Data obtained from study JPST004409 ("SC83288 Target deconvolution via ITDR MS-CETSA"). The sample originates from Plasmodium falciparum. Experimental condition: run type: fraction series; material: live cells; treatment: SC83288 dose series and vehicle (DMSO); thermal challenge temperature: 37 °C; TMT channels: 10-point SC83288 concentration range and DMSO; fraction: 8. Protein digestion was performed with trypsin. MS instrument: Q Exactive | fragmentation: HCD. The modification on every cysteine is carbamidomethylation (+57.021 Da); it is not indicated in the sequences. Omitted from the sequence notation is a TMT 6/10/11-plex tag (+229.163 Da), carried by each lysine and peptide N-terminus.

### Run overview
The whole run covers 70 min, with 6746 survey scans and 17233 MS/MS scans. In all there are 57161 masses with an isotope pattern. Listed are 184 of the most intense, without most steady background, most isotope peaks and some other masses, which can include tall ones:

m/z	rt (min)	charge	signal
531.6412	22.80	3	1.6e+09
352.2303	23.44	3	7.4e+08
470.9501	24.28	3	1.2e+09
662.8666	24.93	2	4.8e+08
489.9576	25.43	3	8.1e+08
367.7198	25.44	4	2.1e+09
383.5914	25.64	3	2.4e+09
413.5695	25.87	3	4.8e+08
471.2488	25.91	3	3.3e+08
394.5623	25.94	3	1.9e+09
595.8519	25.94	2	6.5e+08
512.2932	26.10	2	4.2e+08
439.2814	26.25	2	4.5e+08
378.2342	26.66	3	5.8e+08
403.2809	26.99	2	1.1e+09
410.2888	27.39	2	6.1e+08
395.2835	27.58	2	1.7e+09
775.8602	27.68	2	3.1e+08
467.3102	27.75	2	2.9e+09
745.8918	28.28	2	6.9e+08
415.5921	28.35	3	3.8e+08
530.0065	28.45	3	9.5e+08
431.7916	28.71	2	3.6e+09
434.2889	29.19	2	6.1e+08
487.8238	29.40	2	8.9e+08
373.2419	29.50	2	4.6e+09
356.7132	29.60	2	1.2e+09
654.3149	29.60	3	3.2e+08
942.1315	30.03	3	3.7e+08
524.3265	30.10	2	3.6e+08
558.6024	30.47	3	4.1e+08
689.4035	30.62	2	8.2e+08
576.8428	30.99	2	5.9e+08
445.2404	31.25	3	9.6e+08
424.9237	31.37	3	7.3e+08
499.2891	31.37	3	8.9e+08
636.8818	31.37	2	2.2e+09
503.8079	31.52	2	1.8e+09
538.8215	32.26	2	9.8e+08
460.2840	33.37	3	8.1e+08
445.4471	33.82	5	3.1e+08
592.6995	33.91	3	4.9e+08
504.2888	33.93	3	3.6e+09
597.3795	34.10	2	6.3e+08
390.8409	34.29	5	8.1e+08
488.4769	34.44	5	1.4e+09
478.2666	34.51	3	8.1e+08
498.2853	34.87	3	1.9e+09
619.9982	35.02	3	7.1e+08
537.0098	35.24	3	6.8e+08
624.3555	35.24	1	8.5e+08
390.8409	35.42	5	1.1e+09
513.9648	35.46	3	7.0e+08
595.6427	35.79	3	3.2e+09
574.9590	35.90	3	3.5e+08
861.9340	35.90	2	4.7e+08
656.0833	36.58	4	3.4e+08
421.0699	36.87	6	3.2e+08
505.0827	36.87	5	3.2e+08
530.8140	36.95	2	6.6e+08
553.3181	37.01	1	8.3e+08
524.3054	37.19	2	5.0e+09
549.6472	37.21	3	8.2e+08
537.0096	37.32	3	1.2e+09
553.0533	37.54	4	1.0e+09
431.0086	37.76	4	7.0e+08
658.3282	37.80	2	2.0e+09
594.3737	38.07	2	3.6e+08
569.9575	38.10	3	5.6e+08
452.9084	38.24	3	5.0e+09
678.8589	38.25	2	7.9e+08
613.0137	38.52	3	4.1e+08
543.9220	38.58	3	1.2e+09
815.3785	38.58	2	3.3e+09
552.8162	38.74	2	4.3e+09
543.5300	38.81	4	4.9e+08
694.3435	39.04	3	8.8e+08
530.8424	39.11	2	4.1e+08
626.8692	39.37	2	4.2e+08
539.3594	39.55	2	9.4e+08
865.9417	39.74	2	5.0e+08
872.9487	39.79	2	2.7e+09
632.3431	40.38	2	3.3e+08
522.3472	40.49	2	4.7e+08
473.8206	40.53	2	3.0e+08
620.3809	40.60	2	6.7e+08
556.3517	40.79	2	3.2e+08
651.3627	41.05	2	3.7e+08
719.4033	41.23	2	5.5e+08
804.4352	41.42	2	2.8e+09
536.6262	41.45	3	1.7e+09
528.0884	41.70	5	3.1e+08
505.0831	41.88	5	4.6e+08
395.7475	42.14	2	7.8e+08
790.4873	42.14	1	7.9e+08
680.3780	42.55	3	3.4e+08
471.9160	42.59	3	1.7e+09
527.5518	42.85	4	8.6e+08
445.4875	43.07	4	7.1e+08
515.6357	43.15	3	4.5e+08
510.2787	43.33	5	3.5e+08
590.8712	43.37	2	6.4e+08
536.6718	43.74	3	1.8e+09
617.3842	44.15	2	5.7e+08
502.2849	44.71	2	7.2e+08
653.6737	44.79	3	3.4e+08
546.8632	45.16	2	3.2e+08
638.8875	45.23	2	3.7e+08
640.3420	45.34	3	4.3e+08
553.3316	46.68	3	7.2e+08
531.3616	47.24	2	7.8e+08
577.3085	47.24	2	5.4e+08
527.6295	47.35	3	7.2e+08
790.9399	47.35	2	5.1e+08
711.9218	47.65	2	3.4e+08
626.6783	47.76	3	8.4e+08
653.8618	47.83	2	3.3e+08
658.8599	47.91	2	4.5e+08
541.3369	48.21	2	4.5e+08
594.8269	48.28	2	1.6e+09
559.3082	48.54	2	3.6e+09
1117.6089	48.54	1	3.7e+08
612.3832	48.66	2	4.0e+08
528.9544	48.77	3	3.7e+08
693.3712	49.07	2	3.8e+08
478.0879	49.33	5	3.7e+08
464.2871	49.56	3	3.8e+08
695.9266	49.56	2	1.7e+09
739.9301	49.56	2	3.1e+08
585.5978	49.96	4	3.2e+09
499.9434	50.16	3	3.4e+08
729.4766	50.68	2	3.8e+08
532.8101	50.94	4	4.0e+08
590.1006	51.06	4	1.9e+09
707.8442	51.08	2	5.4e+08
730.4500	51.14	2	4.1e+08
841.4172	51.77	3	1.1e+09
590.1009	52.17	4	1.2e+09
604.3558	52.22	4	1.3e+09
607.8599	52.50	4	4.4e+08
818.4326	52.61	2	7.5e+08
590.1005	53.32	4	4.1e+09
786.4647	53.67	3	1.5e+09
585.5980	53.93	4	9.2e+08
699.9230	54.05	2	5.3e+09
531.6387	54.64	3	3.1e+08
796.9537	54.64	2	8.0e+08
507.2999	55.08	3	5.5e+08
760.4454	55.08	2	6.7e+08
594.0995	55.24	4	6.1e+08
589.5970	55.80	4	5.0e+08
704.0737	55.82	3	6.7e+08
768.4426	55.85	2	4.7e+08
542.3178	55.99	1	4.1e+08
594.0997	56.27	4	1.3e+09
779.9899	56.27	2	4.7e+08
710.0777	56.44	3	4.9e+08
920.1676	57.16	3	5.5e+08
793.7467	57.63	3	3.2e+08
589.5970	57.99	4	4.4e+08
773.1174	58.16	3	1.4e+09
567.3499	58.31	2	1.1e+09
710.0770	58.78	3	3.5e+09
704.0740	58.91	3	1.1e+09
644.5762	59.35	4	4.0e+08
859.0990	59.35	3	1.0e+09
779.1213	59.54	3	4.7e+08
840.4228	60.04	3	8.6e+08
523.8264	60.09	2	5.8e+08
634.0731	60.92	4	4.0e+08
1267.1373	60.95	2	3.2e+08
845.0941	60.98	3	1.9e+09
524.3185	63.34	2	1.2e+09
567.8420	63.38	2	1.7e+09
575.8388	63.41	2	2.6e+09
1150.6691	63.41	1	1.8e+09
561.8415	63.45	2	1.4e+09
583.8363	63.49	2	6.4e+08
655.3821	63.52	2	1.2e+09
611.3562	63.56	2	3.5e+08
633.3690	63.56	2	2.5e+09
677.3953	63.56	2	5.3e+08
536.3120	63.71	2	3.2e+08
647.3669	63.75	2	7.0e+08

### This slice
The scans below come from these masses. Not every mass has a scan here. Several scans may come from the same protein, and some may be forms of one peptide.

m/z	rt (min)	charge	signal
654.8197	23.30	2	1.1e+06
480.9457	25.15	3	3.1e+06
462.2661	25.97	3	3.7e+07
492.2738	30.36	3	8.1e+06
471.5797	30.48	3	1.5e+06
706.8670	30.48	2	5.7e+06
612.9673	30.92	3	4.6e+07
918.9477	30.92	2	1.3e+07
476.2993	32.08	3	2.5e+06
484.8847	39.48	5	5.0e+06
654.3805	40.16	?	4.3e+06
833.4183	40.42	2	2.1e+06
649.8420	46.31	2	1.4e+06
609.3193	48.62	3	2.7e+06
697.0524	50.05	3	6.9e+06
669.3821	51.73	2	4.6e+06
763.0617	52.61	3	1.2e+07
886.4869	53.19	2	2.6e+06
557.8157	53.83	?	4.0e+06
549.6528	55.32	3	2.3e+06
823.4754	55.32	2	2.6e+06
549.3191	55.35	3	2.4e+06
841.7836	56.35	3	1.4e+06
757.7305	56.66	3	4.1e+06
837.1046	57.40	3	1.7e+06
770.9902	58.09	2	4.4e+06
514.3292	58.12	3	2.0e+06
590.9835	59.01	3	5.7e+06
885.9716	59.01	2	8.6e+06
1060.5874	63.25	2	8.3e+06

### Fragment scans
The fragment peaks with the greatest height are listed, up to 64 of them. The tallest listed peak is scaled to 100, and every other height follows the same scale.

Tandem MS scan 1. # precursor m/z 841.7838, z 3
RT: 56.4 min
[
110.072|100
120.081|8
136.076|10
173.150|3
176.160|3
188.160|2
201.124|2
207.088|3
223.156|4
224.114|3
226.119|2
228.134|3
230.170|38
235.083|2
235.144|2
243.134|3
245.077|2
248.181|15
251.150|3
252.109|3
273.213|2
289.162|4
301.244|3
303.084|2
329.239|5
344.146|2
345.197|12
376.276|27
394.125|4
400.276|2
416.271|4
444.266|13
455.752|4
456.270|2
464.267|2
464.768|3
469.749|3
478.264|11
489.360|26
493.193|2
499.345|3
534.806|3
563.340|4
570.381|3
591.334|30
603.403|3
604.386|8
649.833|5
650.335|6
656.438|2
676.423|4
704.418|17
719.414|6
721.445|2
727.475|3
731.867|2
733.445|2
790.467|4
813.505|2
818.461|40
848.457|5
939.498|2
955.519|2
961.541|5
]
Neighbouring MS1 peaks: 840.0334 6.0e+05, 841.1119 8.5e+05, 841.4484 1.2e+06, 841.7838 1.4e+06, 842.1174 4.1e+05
Matched peaks:
376.28 y1
489.36 y2
604.39 y3
719.41 y4
848.46 y5
961.54 y6
345.20 b1
444.27 b2
591.33 b3
704.42 b4
818.46 b5
955.52 b6
478.26 b6 2+
534.81 b7 2+
649.83 b9 2+
469.75 b6-NH3 2+
416.27 a2
563.34 a3
676.42 a4
790.47 a5
223.16 int(HI-CO)
224.11 int(NH-CO)
228.13 int(IN)
243.13 int(LE)
245.08 int(ED)
251.15 int(HI)
252.11 int(NH)
344.15 int(IN[+0.9840]D)
394.13 int(N[+0.9840]DY)
493.19 int(N[+0.9840]DYV)
110.07 imm(H)
120.08 imm(F)
136.08 imm(Y)
230.17 cleaved tag
650.34 b9 2+ iso1
Candidate sequences:
1. DVFINHIN[+0.9840]DYVLEDDIK via the M+2 peak, 0.90

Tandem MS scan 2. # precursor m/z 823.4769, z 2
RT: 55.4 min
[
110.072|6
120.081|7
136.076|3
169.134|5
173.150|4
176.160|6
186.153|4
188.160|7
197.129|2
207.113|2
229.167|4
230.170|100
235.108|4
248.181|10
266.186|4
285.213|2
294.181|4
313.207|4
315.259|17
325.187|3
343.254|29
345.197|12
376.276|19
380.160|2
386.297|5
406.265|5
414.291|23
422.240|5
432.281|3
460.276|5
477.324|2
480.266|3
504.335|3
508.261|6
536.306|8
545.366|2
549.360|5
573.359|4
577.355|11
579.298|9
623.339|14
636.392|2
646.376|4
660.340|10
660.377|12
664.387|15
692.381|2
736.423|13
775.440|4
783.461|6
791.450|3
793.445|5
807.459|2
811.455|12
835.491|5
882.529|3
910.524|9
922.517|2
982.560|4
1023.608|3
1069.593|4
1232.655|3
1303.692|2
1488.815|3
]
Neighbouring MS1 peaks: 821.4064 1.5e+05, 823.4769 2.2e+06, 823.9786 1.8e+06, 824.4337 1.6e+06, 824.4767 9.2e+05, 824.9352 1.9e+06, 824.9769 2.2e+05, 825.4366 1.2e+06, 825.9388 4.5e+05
Matched peaks:
376.28 y1
536.31 y2
623.34 y3
736.42 y4
835.49 y5
982.56 y6
1069.59 y7
1232.66 y8
1303.69 y9
343.25 b1
414.29 b2
577.36 b3
664.39 b4
811.46 b5
910.52 b6
1023.61 b7
646.38 b4-H2O
793.45 b5-H2O
315.26 a1
386.30 a2
549.36 a3
636.39 a4
783.46 a5
882.53 a6
207.11 int(AY-CO)
235.11 int(AY)
120.08 imm(F)
136.08 imm(Y)
230.17 cleaved tag
Candidate sequences:
1. LAYSFVLSCK, 0.99

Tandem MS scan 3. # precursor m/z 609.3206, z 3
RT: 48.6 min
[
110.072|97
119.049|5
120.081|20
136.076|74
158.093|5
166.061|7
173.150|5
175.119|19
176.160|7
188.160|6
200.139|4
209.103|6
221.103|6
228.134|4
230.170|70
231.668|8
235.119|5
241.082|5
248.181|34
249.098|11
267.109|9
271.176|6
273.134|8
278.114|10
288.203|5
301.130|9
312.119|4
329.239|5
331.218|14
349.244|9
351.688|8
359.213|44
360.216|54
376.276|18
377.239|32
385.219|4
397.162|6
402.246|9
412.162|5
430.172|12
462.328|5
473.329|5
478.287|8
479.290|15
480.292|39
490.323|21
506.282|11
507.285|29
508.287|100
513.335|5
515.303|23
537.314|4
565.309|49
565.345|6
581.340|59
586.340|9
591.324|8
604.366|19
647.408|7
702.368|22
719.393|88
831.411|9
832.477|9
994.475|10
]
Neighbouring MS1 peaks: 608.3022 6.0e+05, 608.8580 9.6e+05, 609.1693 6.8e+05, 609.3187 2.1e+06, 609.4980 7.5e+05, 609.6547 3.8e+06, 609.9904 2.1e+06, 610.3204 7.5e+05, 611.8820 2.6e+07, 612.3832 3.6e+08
Matched peaks:
175.12 y1
288.20 y2
402.25 y3
565.31 y4
702.37 y5
351.69 y5 2+
831.41 y6
994.48 y7
377.24 b1
490.32 b2
604.37 b3
719.39 b4
832.48 b5
158.09 y1-NH3
271.18 y2-NH3
385.22 y3-NH3
349.24 a1
462.33 a2
200.14 int(IN-CO)
228.13 int(IN)
249.10 int(EH-H2O)
267.11 int(EH)
273.13 int(HY-CO)
278.11 int(YN)
301.13 int(HY)
412.16 int(YEH-H2O)
430.17 int(YEH)
110.07 imm(H)
120.08 imm(F)
136.08 imm(Y)
230.17 cleaved tag
Candidate sequences:
1. FINDIYEHYNIR, 0.99

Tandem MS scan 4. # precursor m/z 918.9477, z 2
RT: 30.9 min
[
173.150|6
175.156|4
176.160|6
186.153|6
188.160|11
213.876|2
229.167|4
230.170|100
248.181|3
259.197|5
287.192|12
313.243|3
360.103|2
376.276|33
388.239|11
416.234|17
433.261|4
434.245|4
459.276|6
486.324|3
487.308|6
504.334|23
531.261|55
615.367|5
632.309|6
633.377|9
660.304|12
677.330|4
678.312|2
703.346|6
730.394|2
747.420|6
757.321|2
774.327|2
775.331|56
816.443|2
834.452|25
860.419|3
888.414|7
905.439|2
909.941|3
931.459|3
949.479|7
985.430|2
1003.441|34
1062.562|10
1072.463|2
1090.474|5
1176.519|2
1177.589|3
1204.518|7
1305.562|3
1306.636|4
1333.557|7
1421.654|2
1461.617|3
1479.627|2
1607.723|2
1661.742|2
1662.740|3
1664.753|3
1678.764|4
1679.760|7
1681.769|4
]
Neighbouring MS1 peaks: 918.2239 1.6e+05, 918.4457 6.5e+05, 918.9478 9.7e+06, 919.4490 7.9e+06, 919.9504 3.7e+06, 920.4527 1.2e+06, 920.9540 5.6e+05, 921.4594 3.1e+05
Matched peaks:
376.28 y1
504.33 y2
633.38 y3
747.42 y4
834.45 y5
949.48 y6
1062.56 y7
1177.59 y8
1306.64 y9
1421.65 y10
287.19 b1
416.23 b2
531.26 b3
660.30 b4
775.33 b5
888.41 b6
1003.44 b7
1090.47 b8
1204.52 b9
1333.56 b10
1461.62 b11
486.32 y2-H2O
487.31 y2-NH3
615.37 y3-H2O
730.39 y4-NH3
816.44 y5-H2O
757.32 b5-H2O
985.43 b7-H2O
1072.46 b8-H2O
259.20 a1
388.24 a2
632.31 a4
860.42 a6
1176.52 a9
1305.56 a10
909.94 p-H2O 2+
360.10 int(DED)
230.17 cleaved tag
Candidate sequences:
1. GEDEDLDSNEQK, 0.99

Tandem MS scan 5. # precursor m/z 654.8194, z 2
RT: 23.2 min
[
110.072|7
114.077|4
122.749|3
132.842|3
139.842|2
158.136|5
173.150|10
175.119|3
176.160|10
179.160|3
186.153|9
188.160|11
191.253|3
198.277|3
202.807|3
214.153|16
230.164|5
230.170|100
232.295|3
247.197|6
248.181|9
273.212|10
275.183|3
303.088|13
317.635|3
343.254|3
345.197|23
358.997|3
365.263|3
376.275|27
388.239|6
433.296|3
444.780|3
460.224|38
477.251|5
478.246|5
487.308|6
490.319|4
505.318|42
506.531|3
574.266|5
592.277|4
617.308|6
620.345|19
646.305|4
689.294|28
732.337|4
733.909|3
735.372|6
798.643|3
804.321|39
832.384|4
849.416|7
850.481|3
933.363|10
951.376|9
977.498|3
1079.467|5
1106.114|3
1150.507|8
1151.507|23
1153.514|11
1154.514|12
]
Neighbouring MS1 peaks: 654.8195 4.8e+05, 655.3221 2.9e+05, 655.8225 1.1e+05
Matched peaks:
376.28 y1
505.32 y2
620.35 y3
735.37 y4
849.42 y5
345.20 b1
460.22 b2
574.27 b3
689.29 b4
804.32 b5
933.36 b6
487.31 y2-H2O
832.38 y5-NH3
646.31 p-NH3 2+
230.17 cleaved tag
Candidate sequences:
1. DDNDDEK, 0.95

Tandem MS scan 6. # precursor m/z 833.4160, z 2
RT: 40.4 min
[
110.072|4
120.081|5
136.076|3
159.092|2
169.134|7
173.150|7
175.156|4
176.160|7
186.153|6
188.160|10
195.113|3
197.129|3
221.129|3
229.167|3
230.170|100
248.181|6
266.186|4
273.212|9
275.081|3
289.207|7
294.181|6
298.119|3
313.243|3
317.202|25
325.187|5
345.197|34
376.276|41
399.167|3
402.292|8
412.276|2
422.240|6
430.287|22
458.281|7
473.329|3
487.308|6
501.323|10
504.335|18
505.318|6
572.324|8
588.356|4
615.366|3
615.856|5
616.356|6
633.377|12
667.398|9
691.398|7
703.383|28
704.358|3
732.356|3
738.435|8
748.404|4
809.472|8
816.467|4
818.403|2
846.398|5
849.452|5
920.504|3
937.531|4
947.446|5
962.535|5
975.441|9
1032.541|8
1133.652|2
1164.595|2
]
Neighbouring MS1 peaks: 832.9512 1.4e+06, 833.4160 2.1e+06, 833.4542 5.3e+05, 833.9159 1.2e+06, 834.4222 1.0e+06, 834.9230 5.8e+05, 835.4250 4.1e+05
Matched peaks:
376.28 y1
505.32 y2
691.40 y3
345.20 b1
458.28 b2
572.32 b3
732.36 b4
846.40 b5
975.44 b6
487.31 y2-H2O
317.20 a1
430.29 a2
704.36 a4
818.40 a5
947.45 a6
159.09 imm(W)
230.17 cleaved tag
Candidate sequences:
1. DINCNEWEK, 0.99

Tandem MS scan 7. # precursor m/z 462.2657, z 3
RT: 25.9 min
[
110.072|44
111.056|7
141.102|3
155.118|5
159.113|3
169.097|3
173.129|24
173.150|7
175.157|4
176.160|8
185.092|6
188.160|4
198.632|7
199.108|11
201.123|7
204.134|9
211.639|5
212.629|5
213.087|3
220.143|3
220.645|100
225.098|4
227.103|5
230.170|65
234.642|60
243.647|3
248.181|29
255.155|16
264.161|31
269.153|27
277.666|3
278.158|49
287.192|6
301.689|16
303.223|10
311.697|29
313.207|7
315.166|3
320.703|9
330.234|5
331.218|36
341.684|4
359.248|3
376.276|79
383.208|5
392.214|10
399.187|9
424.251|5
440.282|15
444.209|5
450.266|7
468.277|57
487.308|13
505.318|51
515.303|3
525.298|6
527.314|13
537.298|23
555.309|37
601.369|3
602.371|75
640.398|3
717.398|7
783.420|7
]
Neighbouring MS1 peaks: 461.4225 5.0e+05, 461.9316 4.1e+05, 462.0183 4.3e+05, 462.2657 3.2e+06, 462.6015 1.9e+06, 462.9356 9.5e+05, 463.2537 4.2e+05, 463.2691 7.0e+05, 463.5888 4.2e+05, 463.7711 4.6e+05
Matched peaks:
376.28 y1
505.32 y2
602.37 y3
301.69 y3 2+
717.40 y4
331.22 b1
468.28 b2
234.64 b2 2+
555.31 b3
278.16 b3 2+
783.42 b5
392.21 b5 2+
359.25 y1-NH3
487.31 y2-H2O
450.27 b2-H2O
537.30 b3-H2O
269.15 b3-H2O 2+
383.21 b5-H2O 2+
303.22 a1
440.28 a2
527.31 a3
173.13 int(SI-CO)
185.09 int(DP-CO)
199.11 int(PE-CO)
201.12 int(SI)
213.09 int(DP)
225.10 int(HS)
227.10 int(PE)
110.07 imm(H)
230.17 cleaved tag
Candidate sequences:
1. THSIDPEK, 0.99

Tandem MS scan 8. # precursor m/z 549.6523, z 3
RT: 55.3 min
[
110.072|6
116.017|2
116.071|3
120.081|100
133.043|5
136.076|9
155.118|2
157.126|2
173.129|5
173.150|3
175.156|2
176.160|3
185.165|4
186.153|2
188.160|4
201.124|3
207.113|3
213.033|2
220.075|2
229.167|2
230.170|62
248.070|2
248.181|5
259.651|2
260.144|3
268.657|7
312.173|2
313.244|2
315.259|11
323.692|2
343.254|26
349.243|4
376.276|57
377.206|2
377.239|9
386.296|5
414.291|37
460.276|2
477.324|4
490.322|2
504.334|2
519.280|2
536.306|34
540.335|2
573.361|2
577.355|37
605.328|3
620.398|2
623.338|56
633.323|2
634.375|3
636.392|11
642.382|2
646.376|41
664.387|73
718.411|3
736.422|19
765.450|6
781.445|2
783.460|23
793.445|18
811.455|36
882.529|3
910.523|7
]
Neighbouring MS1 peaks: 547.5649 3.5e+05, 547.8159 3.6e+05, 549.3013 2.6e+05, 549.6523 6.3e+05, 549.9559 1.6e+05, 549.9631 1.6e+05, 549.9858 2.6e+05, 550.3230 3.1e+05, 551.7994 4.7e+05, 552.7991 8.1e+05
Matched peaks:
376.28 y1
536.31 y2
268.66 y2 2+
623.34 y3
312.17 y3 2+
736.42 y4
343.25 b1
414.29 b2
577.36 b3
664.39 b4
811.46 b5
910.52 b6
519.28 y2-NH3
260.14 y2-NH3 2+
605.33 y3-H2O
718.41 y4-H2O
646.38 b4-H2O
793.45 b5-H2O
315.26 a1
386.30 a2
636.39 a4
783.46 a5
882.53 a6
173.13 int(LS-CO)
201.12 int(LS)
220.08 int(SC-CO)
248.07 int(SC)
120.08 imm(F)
133.04 imm(C(cam))
136.08 imm(Y)
230.17 cleaved tag
Candidate sequences:
1. LAYSFVLSCK via the M+1 peak, 0.99

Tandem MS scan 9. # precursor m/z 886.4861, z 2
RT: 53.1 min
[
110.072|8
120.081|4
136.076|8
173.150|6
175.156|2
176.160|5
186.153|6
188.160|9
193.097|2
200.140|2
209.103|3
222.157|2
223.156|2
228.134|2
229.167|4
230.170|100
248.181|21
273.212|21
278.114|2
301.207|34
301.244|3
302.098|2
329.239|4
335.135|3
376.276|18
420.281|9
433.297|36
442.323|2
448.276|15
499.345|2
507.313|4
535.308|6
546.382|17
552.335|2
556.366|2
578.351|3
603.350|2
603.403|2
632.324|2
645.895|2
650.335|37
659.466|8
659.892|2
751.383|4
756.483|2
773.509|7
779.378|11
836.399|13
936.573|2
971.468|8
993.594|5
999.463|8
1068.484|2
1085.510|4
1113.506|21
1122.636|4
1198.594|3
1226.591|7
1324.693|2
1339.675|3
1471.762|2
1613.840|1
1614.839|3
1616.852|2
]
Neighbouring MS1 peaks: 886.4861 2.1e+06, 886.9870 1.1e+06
Matched peaks:
376.28 y1
433.30 y2
546.38 y3
659.47 y4
773.51 y5
936.57 y6
993.59 y7
1122.64 y8
1324.69 y10
1471.76 y11
301.21 b1
448.28 b2
535.31 b3
650.34 b4
779.38 b5
836.40 b6
999.46 b7
1113.51 b8
1226.59 b9
1339.68 b10
756.48 y5-NH3
632.32 b4-H2O
273.21 a1
420.28 a2
507.31 a3
751.38 a5
971.47 a7
1085.51 a8
1198.59 a9
200.14 int(NL-CO)
228.13 int(NL)
278.11 int(YN)
302.10 int(DEG)
335.14 int(GYN)
120.08 imm(F)
136.08 imm(Y)
230.17 cleaved tag
Candidate sequences:
1. AFSDEGYNLLGK, 0.99

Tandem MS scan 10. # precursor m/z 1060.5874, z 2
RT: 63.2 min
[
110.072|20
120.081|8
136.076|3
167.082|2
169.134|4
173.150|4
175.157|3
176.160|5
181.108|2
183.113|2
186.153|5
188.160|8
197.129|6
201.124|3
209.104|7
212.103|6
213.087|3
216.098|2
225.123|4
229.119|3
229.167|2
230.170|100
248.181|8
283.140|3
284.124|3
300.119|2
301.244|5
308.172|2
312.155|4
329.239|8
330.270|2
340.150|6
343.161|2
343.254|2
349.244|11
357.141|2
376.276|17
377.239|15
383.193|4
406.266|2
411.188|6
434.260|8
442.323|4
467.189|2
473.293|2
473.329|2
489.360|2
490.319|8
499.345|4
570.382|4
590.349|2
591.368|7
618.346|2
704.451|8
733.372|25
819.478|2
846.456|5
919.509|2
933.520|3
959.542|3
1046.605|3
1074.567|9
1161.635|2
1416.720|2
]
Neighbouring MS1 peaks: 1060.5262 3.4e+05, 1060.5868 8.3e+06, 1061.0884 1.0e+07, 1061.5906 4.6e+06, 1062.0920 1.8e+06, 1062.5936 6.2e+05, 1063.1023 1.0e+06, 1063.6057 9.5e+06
Matched peaks:
376.28 y1
490.32 y2
591.37 y3
704.45 y4
819.48 y5
933.52 y6
1046.61 y7
1161.64 y8
377.24 b1
434.26 b2
618.35 b4
733.37 b5
846.46 b6
959.54 b7
1074.57 b8
1416.72 b11
473.29 y2-NH3
349.24 a1
406.27 a2
590.35 a4
300.12 int(PSD)
343.16 int(DIN)
357.14 int(GPSD)
120.08 imm(F)
230.17 cleaved tag
Candidate sequences:
1. FGPSDLIDINDLTNK, 0.99

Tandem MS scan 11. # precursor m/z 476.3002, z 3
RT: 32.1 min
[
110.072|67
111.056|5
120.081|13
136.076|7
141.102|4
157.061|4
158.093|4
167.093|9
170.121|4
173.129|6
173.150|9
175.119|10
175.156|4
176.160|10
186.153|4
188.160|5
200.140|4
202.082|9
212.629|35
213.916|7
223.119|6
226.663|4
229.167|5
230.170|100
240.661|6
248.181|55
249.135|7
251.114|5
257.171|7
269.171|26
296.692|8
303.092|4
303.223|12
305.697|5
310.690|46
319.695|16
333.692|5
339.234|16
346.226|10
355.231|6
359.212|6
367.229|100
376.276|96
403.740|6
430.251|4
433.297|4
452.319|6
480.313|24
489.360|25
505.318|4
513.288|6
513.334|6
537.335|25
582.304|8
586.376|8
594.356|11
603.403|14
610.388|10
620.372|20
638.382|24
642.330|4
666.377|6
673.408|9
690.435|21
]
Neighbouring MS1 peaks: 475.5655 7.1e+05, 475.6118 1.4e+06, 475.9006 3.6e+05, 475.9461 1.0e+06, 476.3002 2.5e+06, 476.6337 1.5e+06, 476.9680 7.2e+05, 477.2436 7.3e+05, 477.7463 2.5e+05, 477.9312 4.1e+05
Matched peaks:
376.28 y1
489.36 y2
603.40 y3
690.44 y4
367.23 b1
480.31 b2
240.66 b2 2+
537.34 b3
269.17 b3 2+
638.38 b4
319.70 b4 2+
586.38 y3-NH3
673.41 y4-NH3
620.37 b4-H2O
310.69 b4-H2O 2+
403.74 b6-H2O 2+
339.23 a1
452.32 a2
610.39 a4
202.08 int(SN)
110.07 imm(H)
230.17 cleaved tag
Candidate sequences:
1. HIGTVSNLK, 0.99

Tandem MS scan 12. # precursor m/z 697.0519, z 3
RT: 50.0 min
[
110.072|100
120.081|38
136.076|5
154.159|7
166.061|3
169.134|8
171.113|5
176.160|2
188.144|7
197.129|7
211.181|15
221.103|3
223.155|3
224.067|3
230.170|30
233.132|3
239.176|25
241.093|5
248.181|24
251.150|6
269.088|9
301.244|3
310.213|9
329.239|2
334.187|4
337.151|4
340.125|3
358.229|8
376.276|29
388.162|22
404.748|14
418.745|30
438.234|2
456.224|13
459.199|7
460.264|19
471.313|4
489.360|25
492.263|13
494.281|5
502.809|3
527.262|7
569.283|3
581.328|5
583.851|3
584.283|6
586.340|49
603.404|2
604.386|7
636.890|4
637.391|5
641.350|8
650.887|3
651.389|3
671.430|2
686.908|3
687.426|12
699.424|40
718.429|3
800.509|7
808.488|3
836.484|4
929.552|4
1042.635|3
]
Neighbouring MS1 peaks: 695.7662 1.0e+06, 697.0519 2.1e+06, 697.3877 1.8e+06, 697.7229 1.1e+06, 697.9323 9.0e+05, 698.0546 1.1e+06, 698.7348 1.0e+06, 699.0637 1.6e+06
Matched peaks:
376.28 y1
489.36 y2
604.39 y3
358.23 b1
471.31 b2
586.34 b3
699.42 b4
836.48 b5
418.75 b5 2+
492.26 b6 2+
687.43 y4-CH4SO
800.51 y5-CH4SO
929.55 y6-CH4SO
1042.64 y7-CH4SO
671.43 a4
808.49 a5
223.16 int(LH-CO)
251.15 int(LH)
110.07 imm(H)
230.17 cleaved tag
Candidate sequences:
1. QIDLHM[+15.9949]IEIM[+15.9949]DIK, 0.99

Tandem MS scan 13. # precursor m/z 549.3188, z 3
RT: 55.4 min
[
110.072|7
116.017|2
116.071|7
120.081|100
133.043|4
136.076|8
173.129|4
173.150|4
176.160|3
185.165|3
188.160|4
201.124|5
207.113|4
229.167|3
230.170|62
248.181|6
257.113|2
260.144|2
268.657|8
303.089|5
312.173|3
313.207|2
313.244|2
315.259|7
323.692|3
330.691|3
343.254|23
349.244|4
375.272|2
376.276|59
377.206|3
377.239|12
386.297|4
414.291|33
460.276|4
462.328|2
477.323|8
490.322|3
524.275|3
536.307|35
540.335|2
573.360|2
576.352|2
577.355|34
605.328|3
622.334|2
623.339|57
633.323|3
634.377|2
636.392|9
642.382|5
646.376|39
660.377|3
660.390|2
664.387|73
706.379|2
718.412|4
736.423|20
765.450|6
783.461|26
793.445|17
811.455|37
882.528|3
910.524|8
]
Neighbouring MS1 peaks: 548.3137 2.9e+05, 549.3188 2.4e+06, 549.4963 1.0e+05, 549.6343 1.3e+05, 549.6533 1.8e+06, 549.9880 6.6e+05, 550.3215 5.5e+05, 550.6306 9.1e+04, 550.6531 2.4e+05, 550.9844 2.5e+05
The same neutral mass as scan 2, in a different charge state and at about the same time. Shared peaks include scan 2's b3, b4, b5, b6, y1, y2, y3 and y4.
Matched peaks:
376.28 y1
536.31 y2
268.66 y2 2+
623.34 y3
312.17 y3 2+
736.42 y4
343.25 b1
414.29 b2
577.36 b3
664.39 b4
811.46 b5
910.52 b6
260.14 y2-NH3 2+
605.33 y3-H2O
718.41 y4-H2O
646.38 b4-H2O
793.45 b5-H2O
315.26 a1
386.30 a2
636.39 a4
783.46 a5
882.53 a6
173.13 int(LS-CO)
201.12 int(LS)
120.08 imm(F)
133.04 imm(C(cam))
136.08 imm(Y)
230.17 cleaved tag
Candidate sequences:
1. LAYSFVLSCK, 0.99

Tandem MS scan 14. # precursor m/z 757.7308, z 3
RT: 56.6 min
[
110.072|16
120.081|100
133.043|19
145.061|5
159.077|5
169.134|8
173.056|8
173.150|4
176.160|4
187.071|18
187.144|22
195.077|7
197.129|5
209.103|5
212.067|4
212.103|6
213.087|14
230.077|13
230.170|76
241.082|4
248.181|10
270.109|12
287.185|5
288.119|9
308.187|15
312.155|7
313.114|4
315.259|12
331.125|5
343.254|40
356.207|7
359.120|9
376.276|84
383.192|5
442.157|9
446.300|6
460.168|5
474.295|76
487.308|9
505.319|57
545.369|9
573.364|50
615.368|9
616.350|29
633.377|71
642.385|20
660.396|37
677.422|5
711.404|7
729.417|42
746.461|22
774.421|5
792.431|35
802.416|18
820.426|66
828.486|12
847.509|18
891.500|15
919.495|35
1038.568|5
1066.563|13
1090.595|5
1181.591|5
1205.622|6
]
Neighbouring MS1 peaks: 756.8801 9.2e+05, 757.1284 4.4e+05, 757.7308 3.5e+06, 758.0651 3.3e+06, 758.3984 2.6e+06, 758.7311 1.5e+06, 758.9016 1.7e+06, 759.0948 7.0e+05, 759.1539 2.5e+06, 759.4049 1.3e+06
Matched peaks:
376.28 y1
505.32 y2
633.38 y3
746.46 y4
847.51 y5
1090.60 y8
1205.62 y9
343.25 b1
474.30 b2
573.36 b3
660.40 b4
820.43 b5
919.50 b6
1066.56 b7
1181.59 b8
487.31 y2-H2O
615.37 y3-H2O
616.35 y3-NH3
308.19 y3-H2O 2+
642.39 b4-H2O
802.42 b5-H2O
315.26 a1
446.30 a2
545.37 a3
792.43 a5
891.50 a6
1038.57 a7
145.06 int(N[+0.9840]G-CO)
159.08 int(GE-CO)
173.06 int(N[+0.9840]G)
187.07 int(GE)
230.08 int(N[+0.9840]GG)
270.11 int(GET-H2O)
288.12 int(GET)
359.12 int(N[+0.9840]GGE)
120.08 imm(F)
133.04 imm(C(cam))
230.17 cleaved tag
Candidate sequences:
1. LMVSCVFN[+0.9840]GGETIQEK, 0.99

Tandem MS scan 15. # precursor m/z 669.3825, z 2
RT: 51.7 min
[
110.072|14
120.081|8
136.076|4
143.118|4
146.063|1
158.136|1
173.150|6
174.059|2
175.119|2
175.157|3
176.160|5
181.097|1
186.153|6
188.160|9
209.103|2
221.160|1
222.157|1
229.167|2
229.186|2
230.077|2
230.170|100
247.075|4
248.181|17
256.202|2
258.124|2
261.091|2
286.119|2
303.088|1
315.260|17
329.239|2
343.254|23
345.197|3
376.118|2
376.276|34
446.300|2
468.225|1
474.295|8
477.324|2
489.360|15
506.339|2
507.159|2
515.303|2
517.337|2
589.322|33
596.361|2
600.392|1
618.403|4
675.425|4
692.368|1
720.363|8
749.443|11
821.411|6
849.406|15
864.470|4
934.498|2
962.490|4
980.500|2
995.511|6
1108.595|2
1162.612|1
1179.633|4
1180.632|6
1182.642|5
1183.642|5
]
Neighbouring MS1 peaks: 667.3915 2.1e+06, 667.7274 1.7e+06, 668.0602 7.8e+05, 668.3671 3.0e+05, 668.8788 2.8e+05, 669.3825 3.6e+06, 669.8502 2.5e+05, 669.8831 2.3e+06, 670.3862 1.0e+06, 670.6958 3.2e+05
Matched peaks:
376.28 y1
489.36 y2
618.40 y3
749.44 y4
864.47 y5
995.51 y6
343.25 b1
474.30 b2
589.32 b3
720.36 b4
849.41 b5
962.49 b6
600.39 y3-H2O
315.26 a1
446.30 a2
692.37 a4
821.41 a5
934.50 a6
247.08 int(MD)
261.09 int(ME)
376.12 int(DME)
507.16 int(MDME)
230.17 cleaved tag
Candidate sequences:
1. LMDMELK, 0.99

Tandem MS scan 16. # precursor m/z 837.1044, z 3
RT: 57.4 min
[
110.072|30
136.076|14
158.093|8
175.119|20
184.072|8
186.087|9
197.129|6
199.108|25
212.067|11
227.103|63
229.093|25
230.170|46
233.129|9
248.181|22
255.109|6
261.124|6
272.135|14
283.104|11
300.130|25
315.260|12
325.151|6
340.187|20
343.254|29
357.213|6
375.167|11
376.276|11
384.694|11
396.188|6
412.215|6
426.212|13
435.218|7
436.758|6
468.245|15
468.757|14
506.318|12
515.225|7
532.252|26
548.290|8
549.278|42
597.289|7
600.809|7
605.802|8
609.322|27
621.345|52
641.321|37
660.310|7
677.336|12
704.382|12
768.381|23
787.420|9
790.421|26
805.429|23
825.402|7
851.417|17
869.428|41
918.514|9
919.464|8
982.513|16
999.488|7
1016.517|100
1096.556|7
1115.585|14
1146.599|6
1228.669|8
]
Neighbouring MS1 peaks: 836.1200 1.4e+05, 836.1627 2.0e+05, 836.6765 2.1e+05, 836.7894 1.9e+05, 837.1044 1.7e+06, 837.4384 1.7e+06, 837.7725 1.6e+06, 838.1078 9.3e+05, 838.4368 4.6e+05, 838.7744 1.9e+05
Matched peaks:
175.12 y1
549.28 y4
677.34 y5
790.42 y6
919.46 y7
1016.52 y8
1115.59 y9
1228.67 y10
343.25 b1
506.32 b2
621.35 b3
768.38 b4
869.43 b5
982.51 b6
1096.56 b7
158.09 y1-NH3
272.14 y2-NH3
532.25 y4-NH3
660.31 y5-NH3
999.49 y8-NH3
704.38 b4-CH4SO
805.43 b5-CH4SO
851.42 b5-H2O
918.51 b6-CH4SO
1146.60 b8-CH4SO
315.26 a1
186.09 int(NA)
197.13 int(VP)
199.11 int(PE-CO)
227.10 int(PE)
229.09 int(NN)
233.13 int(PY-CO)
261.12 int(PY)
300.13 int(NNA)
340.19 int(PEI)
375.17 int(PYN)
468.25 int(PEIQ)
136.08 imm(Y)
230.17 cleaved tag
Candidate sequences:
1. IYDM[+15.9949]TINNALVPEIQPYNR, 0.99

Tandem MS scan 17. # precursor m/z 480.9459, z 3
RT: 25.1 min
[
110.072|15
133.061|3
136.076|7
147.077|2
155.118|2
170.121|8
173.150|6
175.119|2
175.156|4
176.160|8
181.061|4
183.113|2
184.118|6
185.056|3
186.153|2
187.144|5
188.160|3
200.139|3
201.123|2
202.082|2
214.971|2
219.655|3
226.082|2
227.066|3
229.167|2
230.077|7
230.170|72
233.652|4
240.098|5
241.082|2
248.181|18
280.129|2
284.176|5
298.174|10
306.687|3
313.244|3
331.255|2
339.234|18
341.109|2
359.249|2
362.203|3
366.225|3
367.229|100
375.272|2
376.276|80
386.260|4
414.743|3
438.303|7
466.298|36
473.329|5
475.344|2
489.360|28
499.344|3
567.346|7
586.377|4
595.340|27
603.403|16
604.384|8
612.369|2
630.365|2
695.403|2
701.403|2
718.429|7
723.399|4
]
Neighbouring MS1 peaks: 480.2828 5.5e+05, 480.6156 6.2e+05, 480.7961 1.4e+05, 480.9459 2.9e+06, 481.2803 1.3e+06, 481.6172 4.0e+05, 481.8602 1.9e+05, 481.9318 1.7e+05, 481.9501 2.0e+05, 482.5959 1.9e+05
Matched peaks:
376.28 y1
489.36 y2
603.40 y3
718.43 y4
367.23 b1
184.12 b1 2+
466.30 b2
233.65 b2 2+
595.34 b3
298.17 b3 2+
723.40 b4
362.20 b4 2+
359.25 y1-NH3
586.38 y3-NH3
701.40 y4-NH3
339.23 a1
438.30 a2
567.35 a3
695.40 a4
202.08 int(N[+0.9840]N-CO)
230.08 int(N[+0.9840]N)
110.07 imm(H)
230.17 cleaved tag
Candidate sequences:
1. HVEQN[+0.9840]NIK, 0.85
2. HVEQNN[+0.9840]IK, 0.15

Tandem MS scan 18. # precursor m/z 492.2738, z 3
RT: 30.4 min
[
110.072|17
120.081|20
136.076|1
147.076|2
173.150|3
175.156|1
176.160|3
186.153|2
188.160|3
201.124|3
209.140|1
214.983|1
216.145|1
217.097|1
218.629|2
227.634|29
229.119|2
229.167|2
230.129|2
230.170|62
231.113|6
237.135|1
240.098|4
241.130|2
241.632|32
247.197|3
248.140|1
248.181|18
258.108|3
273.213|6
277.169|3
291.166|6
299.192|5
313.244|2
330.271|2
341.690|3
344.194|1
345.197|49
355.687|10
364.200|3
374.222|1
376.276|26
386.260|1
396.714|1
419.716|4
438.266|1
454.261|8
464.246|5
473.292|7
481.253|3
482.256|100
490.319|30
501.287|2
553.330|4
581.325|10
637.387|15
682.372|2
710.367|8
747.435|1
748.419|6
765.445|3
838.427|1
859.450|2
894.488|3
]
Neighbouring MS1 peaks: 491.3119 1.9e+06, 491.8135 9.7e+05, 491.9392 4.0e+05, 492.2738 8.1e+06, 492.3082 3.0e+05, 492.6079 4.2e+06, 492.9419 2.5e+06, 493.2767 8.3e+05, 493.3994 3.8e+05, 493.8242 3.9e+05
Matched peaks:
376.28 y1
490.32 y2
637.39 y3
765.45 y4
894.49 y5
345.20 b1
482.26 b2
241.63 b2 2+
581.33 b3
291.17 b3 2+
710.37 b4
355.69 b4 2+
838.43 b5
419.72 b5 2+
473.29 y2-NH3
747.44 y4-H2O
748.42 y4-NH3
464.25 b2-H2O
454.26 a2
553.33 a3
682.37 a4
201.12 int(VE-CO)
209.14 int(HV-CO)
229.12 int(VE)
237.14 int(HV)
240.10 int(EQ-H2O)
258.11 int(EQ)
110.07 imm(H)
120.08 imm(F)
230.17 cleaved tag
Candidate sequences:
1. N[+0.9840]HVEQFNK, 0.99

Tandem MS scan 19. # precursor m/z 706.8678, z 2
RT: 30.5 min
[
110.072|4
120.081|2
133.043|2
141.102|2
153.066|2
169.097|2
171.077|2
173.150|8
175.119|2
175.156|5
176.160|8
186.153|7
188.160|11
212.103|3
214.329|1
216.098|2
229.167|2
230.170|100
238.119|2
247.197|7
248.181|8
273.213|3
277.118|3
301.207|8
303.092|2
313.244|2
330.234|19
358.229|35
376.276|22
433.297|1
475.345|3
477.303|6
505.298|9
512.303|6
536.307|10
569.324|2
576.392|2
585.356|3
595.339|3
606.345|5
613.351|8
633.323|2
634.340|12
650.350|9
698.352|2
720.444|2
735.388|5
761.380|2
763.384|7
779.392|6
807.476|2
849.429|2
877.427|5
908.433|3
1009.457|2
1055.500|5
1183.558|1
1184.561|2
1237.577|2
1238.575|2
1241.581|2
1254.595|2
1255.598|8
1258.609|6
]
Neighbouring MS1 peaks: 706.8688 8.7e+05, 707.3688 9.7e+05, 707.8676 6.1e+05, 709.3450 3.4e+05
Matched peaks:
376.28 y1
536.31 y2
650.35 y3
779.39 y4
908.43 y5
1055.50 y6
358.23 b1
505.30 b2
634.34 b3
763.38 b4
877.43 b5
633.32 y3-NH3
761.38 y4-H2O
330.23 a1
477.30 a2
606.35 a3
735.39 a4
849.43 a5
698.35 p-NH3 2+
120.08 imm(F)
133.04 imm(C(cam))
230.17 cleaved tag
Candidate sequences:
1. QFEENCK, 0.99

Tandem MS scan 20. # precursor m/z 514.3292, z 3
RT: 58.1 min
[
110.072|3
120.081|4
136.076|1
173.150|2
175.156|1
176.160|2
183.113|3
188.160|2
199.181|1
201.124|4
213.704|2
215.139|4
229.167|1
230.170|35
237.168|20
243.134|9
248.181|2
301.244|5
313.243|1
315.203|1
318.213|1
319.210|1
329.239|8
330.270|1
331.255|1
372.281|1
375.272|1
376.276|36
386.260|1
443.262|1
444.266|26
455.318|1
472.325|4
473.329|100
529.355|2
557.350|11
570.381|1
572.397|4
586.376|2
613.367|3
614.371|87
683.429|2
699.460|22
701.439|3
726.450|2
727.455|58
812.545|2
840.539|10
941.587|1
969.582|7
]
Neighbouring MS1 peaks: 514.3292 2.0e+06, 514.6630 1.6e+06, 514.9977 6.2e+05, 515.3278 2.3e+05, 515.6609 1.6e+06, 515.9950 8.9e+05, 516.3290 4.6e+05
Matched peaks:
376.28 y1
473.33 y2
237.17 y2 2+
572.40 y3
701.44 y4
329.24 b1
444.27 b2
557.35 b3
614.37 b4
727.46 b5
840.54 b6
969.58 b7
455.32 y2-H2O
683.43 y4-H2O
301.24 a1
529.36 a3
586.38 a4
699.46 a5
812.55 a6
941.59 a7
215.14 int(IE-CO)
243.13 int(IE)
230.17 cleaved tag
Candidate sequences:
1. VDLGIIEVPK, 0.99

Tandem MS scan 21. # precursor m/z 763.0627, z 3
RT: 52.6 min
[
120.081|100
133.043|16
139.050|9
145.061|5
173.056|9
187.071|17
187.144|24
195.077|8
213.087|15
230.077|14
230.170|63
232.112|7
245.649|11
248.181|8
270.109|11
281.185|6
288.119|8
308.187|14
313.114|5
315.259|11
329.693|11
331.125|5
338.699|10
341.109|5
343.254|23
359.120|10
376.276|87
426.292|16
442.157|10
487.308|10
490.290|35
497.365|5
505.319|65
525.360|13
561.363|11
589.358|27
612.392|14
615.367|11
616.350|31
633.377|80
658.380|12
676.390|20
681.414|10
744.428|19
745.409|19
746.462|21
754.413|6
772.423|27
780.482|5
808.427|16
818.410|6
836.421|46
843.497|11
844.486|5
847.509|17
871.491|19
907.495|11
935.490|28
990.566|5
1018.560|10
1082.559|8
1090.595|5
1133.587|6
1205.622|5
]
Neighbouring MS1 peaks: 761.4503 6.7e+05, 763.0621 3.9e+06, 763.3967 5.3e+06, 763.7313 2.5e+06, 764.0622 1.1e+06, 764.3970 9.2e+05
Against scan 14, the neutral mass is about 16.00 Da heavier. The peaks in common include scan 14's b1, y1, y2, y3, y4, y5, y8 and y9. Moved by the same mass: that scan's b2 to 490.29, b3 to 589.36, b4 to 676.39, b5 to 836.42, b6 to 935.49.
Matched peaks:
376.28 y1
505.32 y2
633.38 y3
746.46 y4
847.51 y5
1090.60 y8
1205.62 y9
343.25 b1
490.29 b2
589.36 b3
676.39 b4
836.42 b5
935.49 b6
1082.56 b7
487.31 y2-H2O
615.37 y3-H2O
616.35 y3-NH3
308.19 y3-H2O 2+
426.29 b2-CH4SO
525.36 b3-CH4SO
612.39 b4-CH4SO
658.38 b4-H2O
772.42 b5-CH4SO
818.41 b5-H2O
871.49 b6-CH4SO
1018.56 b7-CH4SO
1133.59 b8-CH4SO
315.26 a1
561.36 a3
808.43 a5
907.50 a6
145.06 int(N[+0.9840]G-CO)
173.06 int(N[+0.9840]G)
187.07 int(GE)
230.08 int(N[+0.9840]GG)
270.11 int(GET-H2O)
288.12 int(GET)
359.12 int(N[+0.9840]GGE)
120.08 imm(F)
133.04 imm(C(cam))
230.17 cleaved tag
Candidate sequences:
1. LM[+15.9949]VSCVFN[+0.9840]GGETIQEK, 0.90

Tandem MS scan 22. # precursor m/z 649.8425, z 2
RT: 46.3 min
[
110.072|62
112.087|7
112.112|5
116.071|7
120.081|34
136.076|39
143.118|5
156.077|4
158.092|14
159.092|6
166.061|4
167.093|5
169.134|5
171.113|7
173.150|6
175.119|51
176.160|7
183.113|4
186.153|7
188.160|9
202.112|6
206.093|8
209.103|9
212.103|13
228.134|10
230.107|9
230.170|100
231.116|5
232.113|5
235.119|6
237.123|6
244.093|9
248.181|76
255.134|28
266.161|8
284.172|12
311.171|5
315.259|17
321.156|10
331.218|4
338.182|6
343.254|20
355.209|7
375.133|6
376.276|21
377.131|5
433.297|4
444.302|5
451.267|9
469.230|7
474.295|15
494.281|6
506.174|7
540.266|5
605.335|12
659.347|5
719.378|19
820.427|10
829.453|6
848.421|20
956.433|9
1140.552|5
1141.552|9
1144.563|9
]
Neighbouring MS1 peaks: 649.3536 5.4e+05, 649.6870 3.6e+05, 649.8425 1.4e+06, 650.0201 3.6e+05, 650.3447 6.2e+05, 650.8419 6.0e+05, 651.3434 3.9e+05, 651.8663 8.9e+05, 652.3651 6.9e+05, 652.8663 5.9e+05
Matched peaks:
175.12 y1
338.18 y2
451.27 y3
956.43 y7
343.25 b1
474.30 b2
605.34 b3
719.38 b4
848.42 b5
158.09 y1-NH3
321.16 y2-NH3
315.26 a1
820.43 a5
375.13 int(MNE)
377.13 int(MMN)
506.17 int(MMNE)
112.09 imm(R-NH3)
136.08 imm(Y)
230.17 cleaved tag
Candidate sequences:
1. IMMNEIYR, 0.99

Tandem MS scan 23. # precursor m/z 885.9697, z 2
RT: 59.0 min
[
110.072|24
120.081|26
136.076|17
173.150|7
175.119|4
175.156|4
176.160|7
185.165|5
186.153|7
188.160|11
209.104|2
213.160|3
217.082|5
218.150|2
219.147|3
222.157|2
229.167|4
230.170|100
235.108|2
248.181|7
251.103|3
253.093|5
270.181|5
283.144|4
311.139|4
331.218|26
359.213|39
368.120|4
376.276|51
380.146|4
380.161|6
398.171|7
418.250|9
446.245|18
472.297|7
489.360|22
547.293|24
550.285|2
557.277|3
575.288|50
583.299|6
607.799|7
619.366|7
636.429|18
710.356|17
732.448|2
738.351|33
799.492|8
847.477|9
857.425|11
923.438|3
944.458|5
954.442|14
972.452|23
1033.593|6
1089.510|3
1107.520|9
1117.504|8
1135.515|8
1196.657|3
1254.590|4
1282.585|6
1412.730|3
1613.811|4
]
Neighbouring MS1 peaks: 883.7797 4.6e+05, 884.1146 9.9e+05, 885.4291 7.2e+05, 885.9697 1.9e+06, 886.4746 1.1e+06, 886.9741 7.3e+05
Matched peaks:
376.28 y1
489.36 y2
636.43 y3
799.49 y4
1033.59 y6
1196.66 y7
1412.73 y9
359.21 b1
446.25 b2
575.29 b3
738.35 b4
972.45 b6
1135.52 b7
1282.59 b8
557.28 b3-H2O
954.44 b6-H2O
1117.50 b7-H2O
331.22 a1
418.25 a2
547.29 a3
710.36 a4
944.46 a6
1107.52 a7
1254.59 a8
217.08 int(SE)
235.11 int(FS)
251.10 int(SY)
283.14 int(YF-CO)
311.14 int(YF)
380.15 int(SEY)
380.16 int(YFS-H2O)
398.17 int(YFS)
120.08 imm(F)
136.08 imm(Y)
230.17 cleaved tag
Candidate sequences:
1. ESEYFSYFLK, 0.99

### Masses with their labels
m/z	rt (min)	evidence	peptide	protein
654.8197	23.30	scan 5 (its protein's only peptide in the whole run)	DDNDDEK	Uncharacterized protein (C0H5K2) (rests on one peptide)
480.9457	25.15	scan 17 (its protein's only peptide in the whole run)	HVEQN[+0.9840]NIK (site uncertain)	APN1 (rests on one peptide)
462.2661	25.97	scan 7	THSIDPEK	Putative papain-like cysteine prorease (A0A0E4B3I9)
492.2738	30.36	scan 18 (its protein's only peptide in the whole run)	N[+0.9840]HVEQFNK	Glutathione peroxidase (Q27742) (rests on one peptide)
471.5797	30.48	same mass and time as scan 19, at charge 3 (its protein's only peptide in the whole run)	QFEENCK	APN1 (rests on one peptide)
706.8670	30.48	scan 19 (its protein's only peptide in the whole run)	QFEENCK	APN1 (rests on one peptide)
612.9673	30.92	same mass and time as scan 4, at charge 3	GEDEDLDSNEQK	Putative papain-like cysteine prorease (A0A0E4B3I9)
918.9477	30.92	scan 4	GEDEDLDSNEQK	Putative papain-like cysteine prorease (A0A0E4B3I9)
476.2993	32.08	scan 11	HIGTVSNLK	Replication protein A1, small (Q8I3A1)
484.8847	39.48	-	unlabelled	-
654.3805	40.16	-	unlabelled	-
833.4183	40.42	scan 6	DINCNEWEK	Putative farnesyl pyrophosphate synthase (Q86GK8)
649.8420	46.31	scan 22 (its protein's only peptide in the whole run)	IMMNEIYR	DPAP1 (rests on one peptide)
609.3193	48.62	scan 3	FINDIYEHYNIR	Putative farnesyl pyrophosphate synthase (Q86GK8)
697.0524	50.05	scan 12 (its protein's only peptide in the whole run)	QIDLHM[+15.9949]IEIM[+15.9949]DIK	T-complex protein 1 subunit zeta (C6KST5) (rests on one peptide)
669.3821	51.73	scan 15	LMDMELK	RhopH2
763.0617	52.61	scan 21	LM[+15.9949]VSCVFN[+0.9840]GGETIQEK	RhopH2
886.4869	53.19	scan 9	AFSDEGYNLLGK	Replication protein A1, small (Q8I3A1)
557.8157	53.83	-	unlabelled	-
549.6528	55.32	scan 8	LAYSFVLSCK via the M+1 peak	RhopH2
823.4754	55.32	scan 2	LAYSFVLSCK	RhopH2
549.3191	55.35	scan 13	LAYSFVLSCK	RhopH2
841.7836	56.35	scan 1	DVFINHIN[+0.9840]DYVLEDDIK via the M+2 peak	Putative farnesyl pyrophosphate synthase (Q86GK8)
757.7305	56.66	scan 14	LMVSCVFN[+0.9840]GGETIQEK	RhopH2
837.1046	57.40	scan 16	IYDM[+15.9949]TINNALVPEIQPYNR	RhopH2
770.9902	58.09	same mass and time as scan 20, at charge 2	VDLGIIEVPK	Putative papain-like cysteine prorease (A0A0E4B3I9)
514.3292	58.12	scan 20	VDLGIIEVPK	Putative papain-like cysteine prorease (A0A0E4B3I9)
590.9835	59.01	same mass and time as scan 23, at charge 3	ESEYFSYFLK	Putative papain-like cysteine prorease (A0A0E4B3I9)
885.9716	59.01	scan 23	ESEYFSYFLK	Putative papain-like cysteine prorease (A0A0E4B3I9)
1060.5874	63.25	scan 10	FGPSDLIDINDLTNK	Putative papain-like cysteine prorease (A0A0E4B3I9)

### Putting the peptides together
- Scans 1, 3 and 6: 3 peptides of Putative farnesyl pyrophosphate synthase (Q86GK8). These scans cover residues 26-42, 79-87 and 324-335 of its 362 residues.
- Scans 2, 8, 13, 14, 15, 16 and 21: 4 peptides of High molecular weight rhoptry protein 2 (RhopH2, Q8I060). These scans cover residues 279-285, 847-862, 904-913 and 1234-1252 of its 1378 residues.
- Scans 4, 7, 10, 20 and 23: 5 peptides of Putative papain-like cysteine prorease (Pfa_SERA7, A0A0E4B3I9). These scans cover residues 172-186, 327-338, 778-787, 791-800 and 899-906 of its 946 residues.
- Scans 9 and 11: 2 peptides of Replication protein A1, small (PF3D7_0904800, Q8I3A1). These scans cover residues 149-157 and 378-389 of its 484 residues.
- Scans 17 and 19: 2 peptides of Apurinic-apyrimidinic endonuclease 1 (APN1, Q8IE02). These scans cover residues 180-187 and 362-368 of its 597 residues.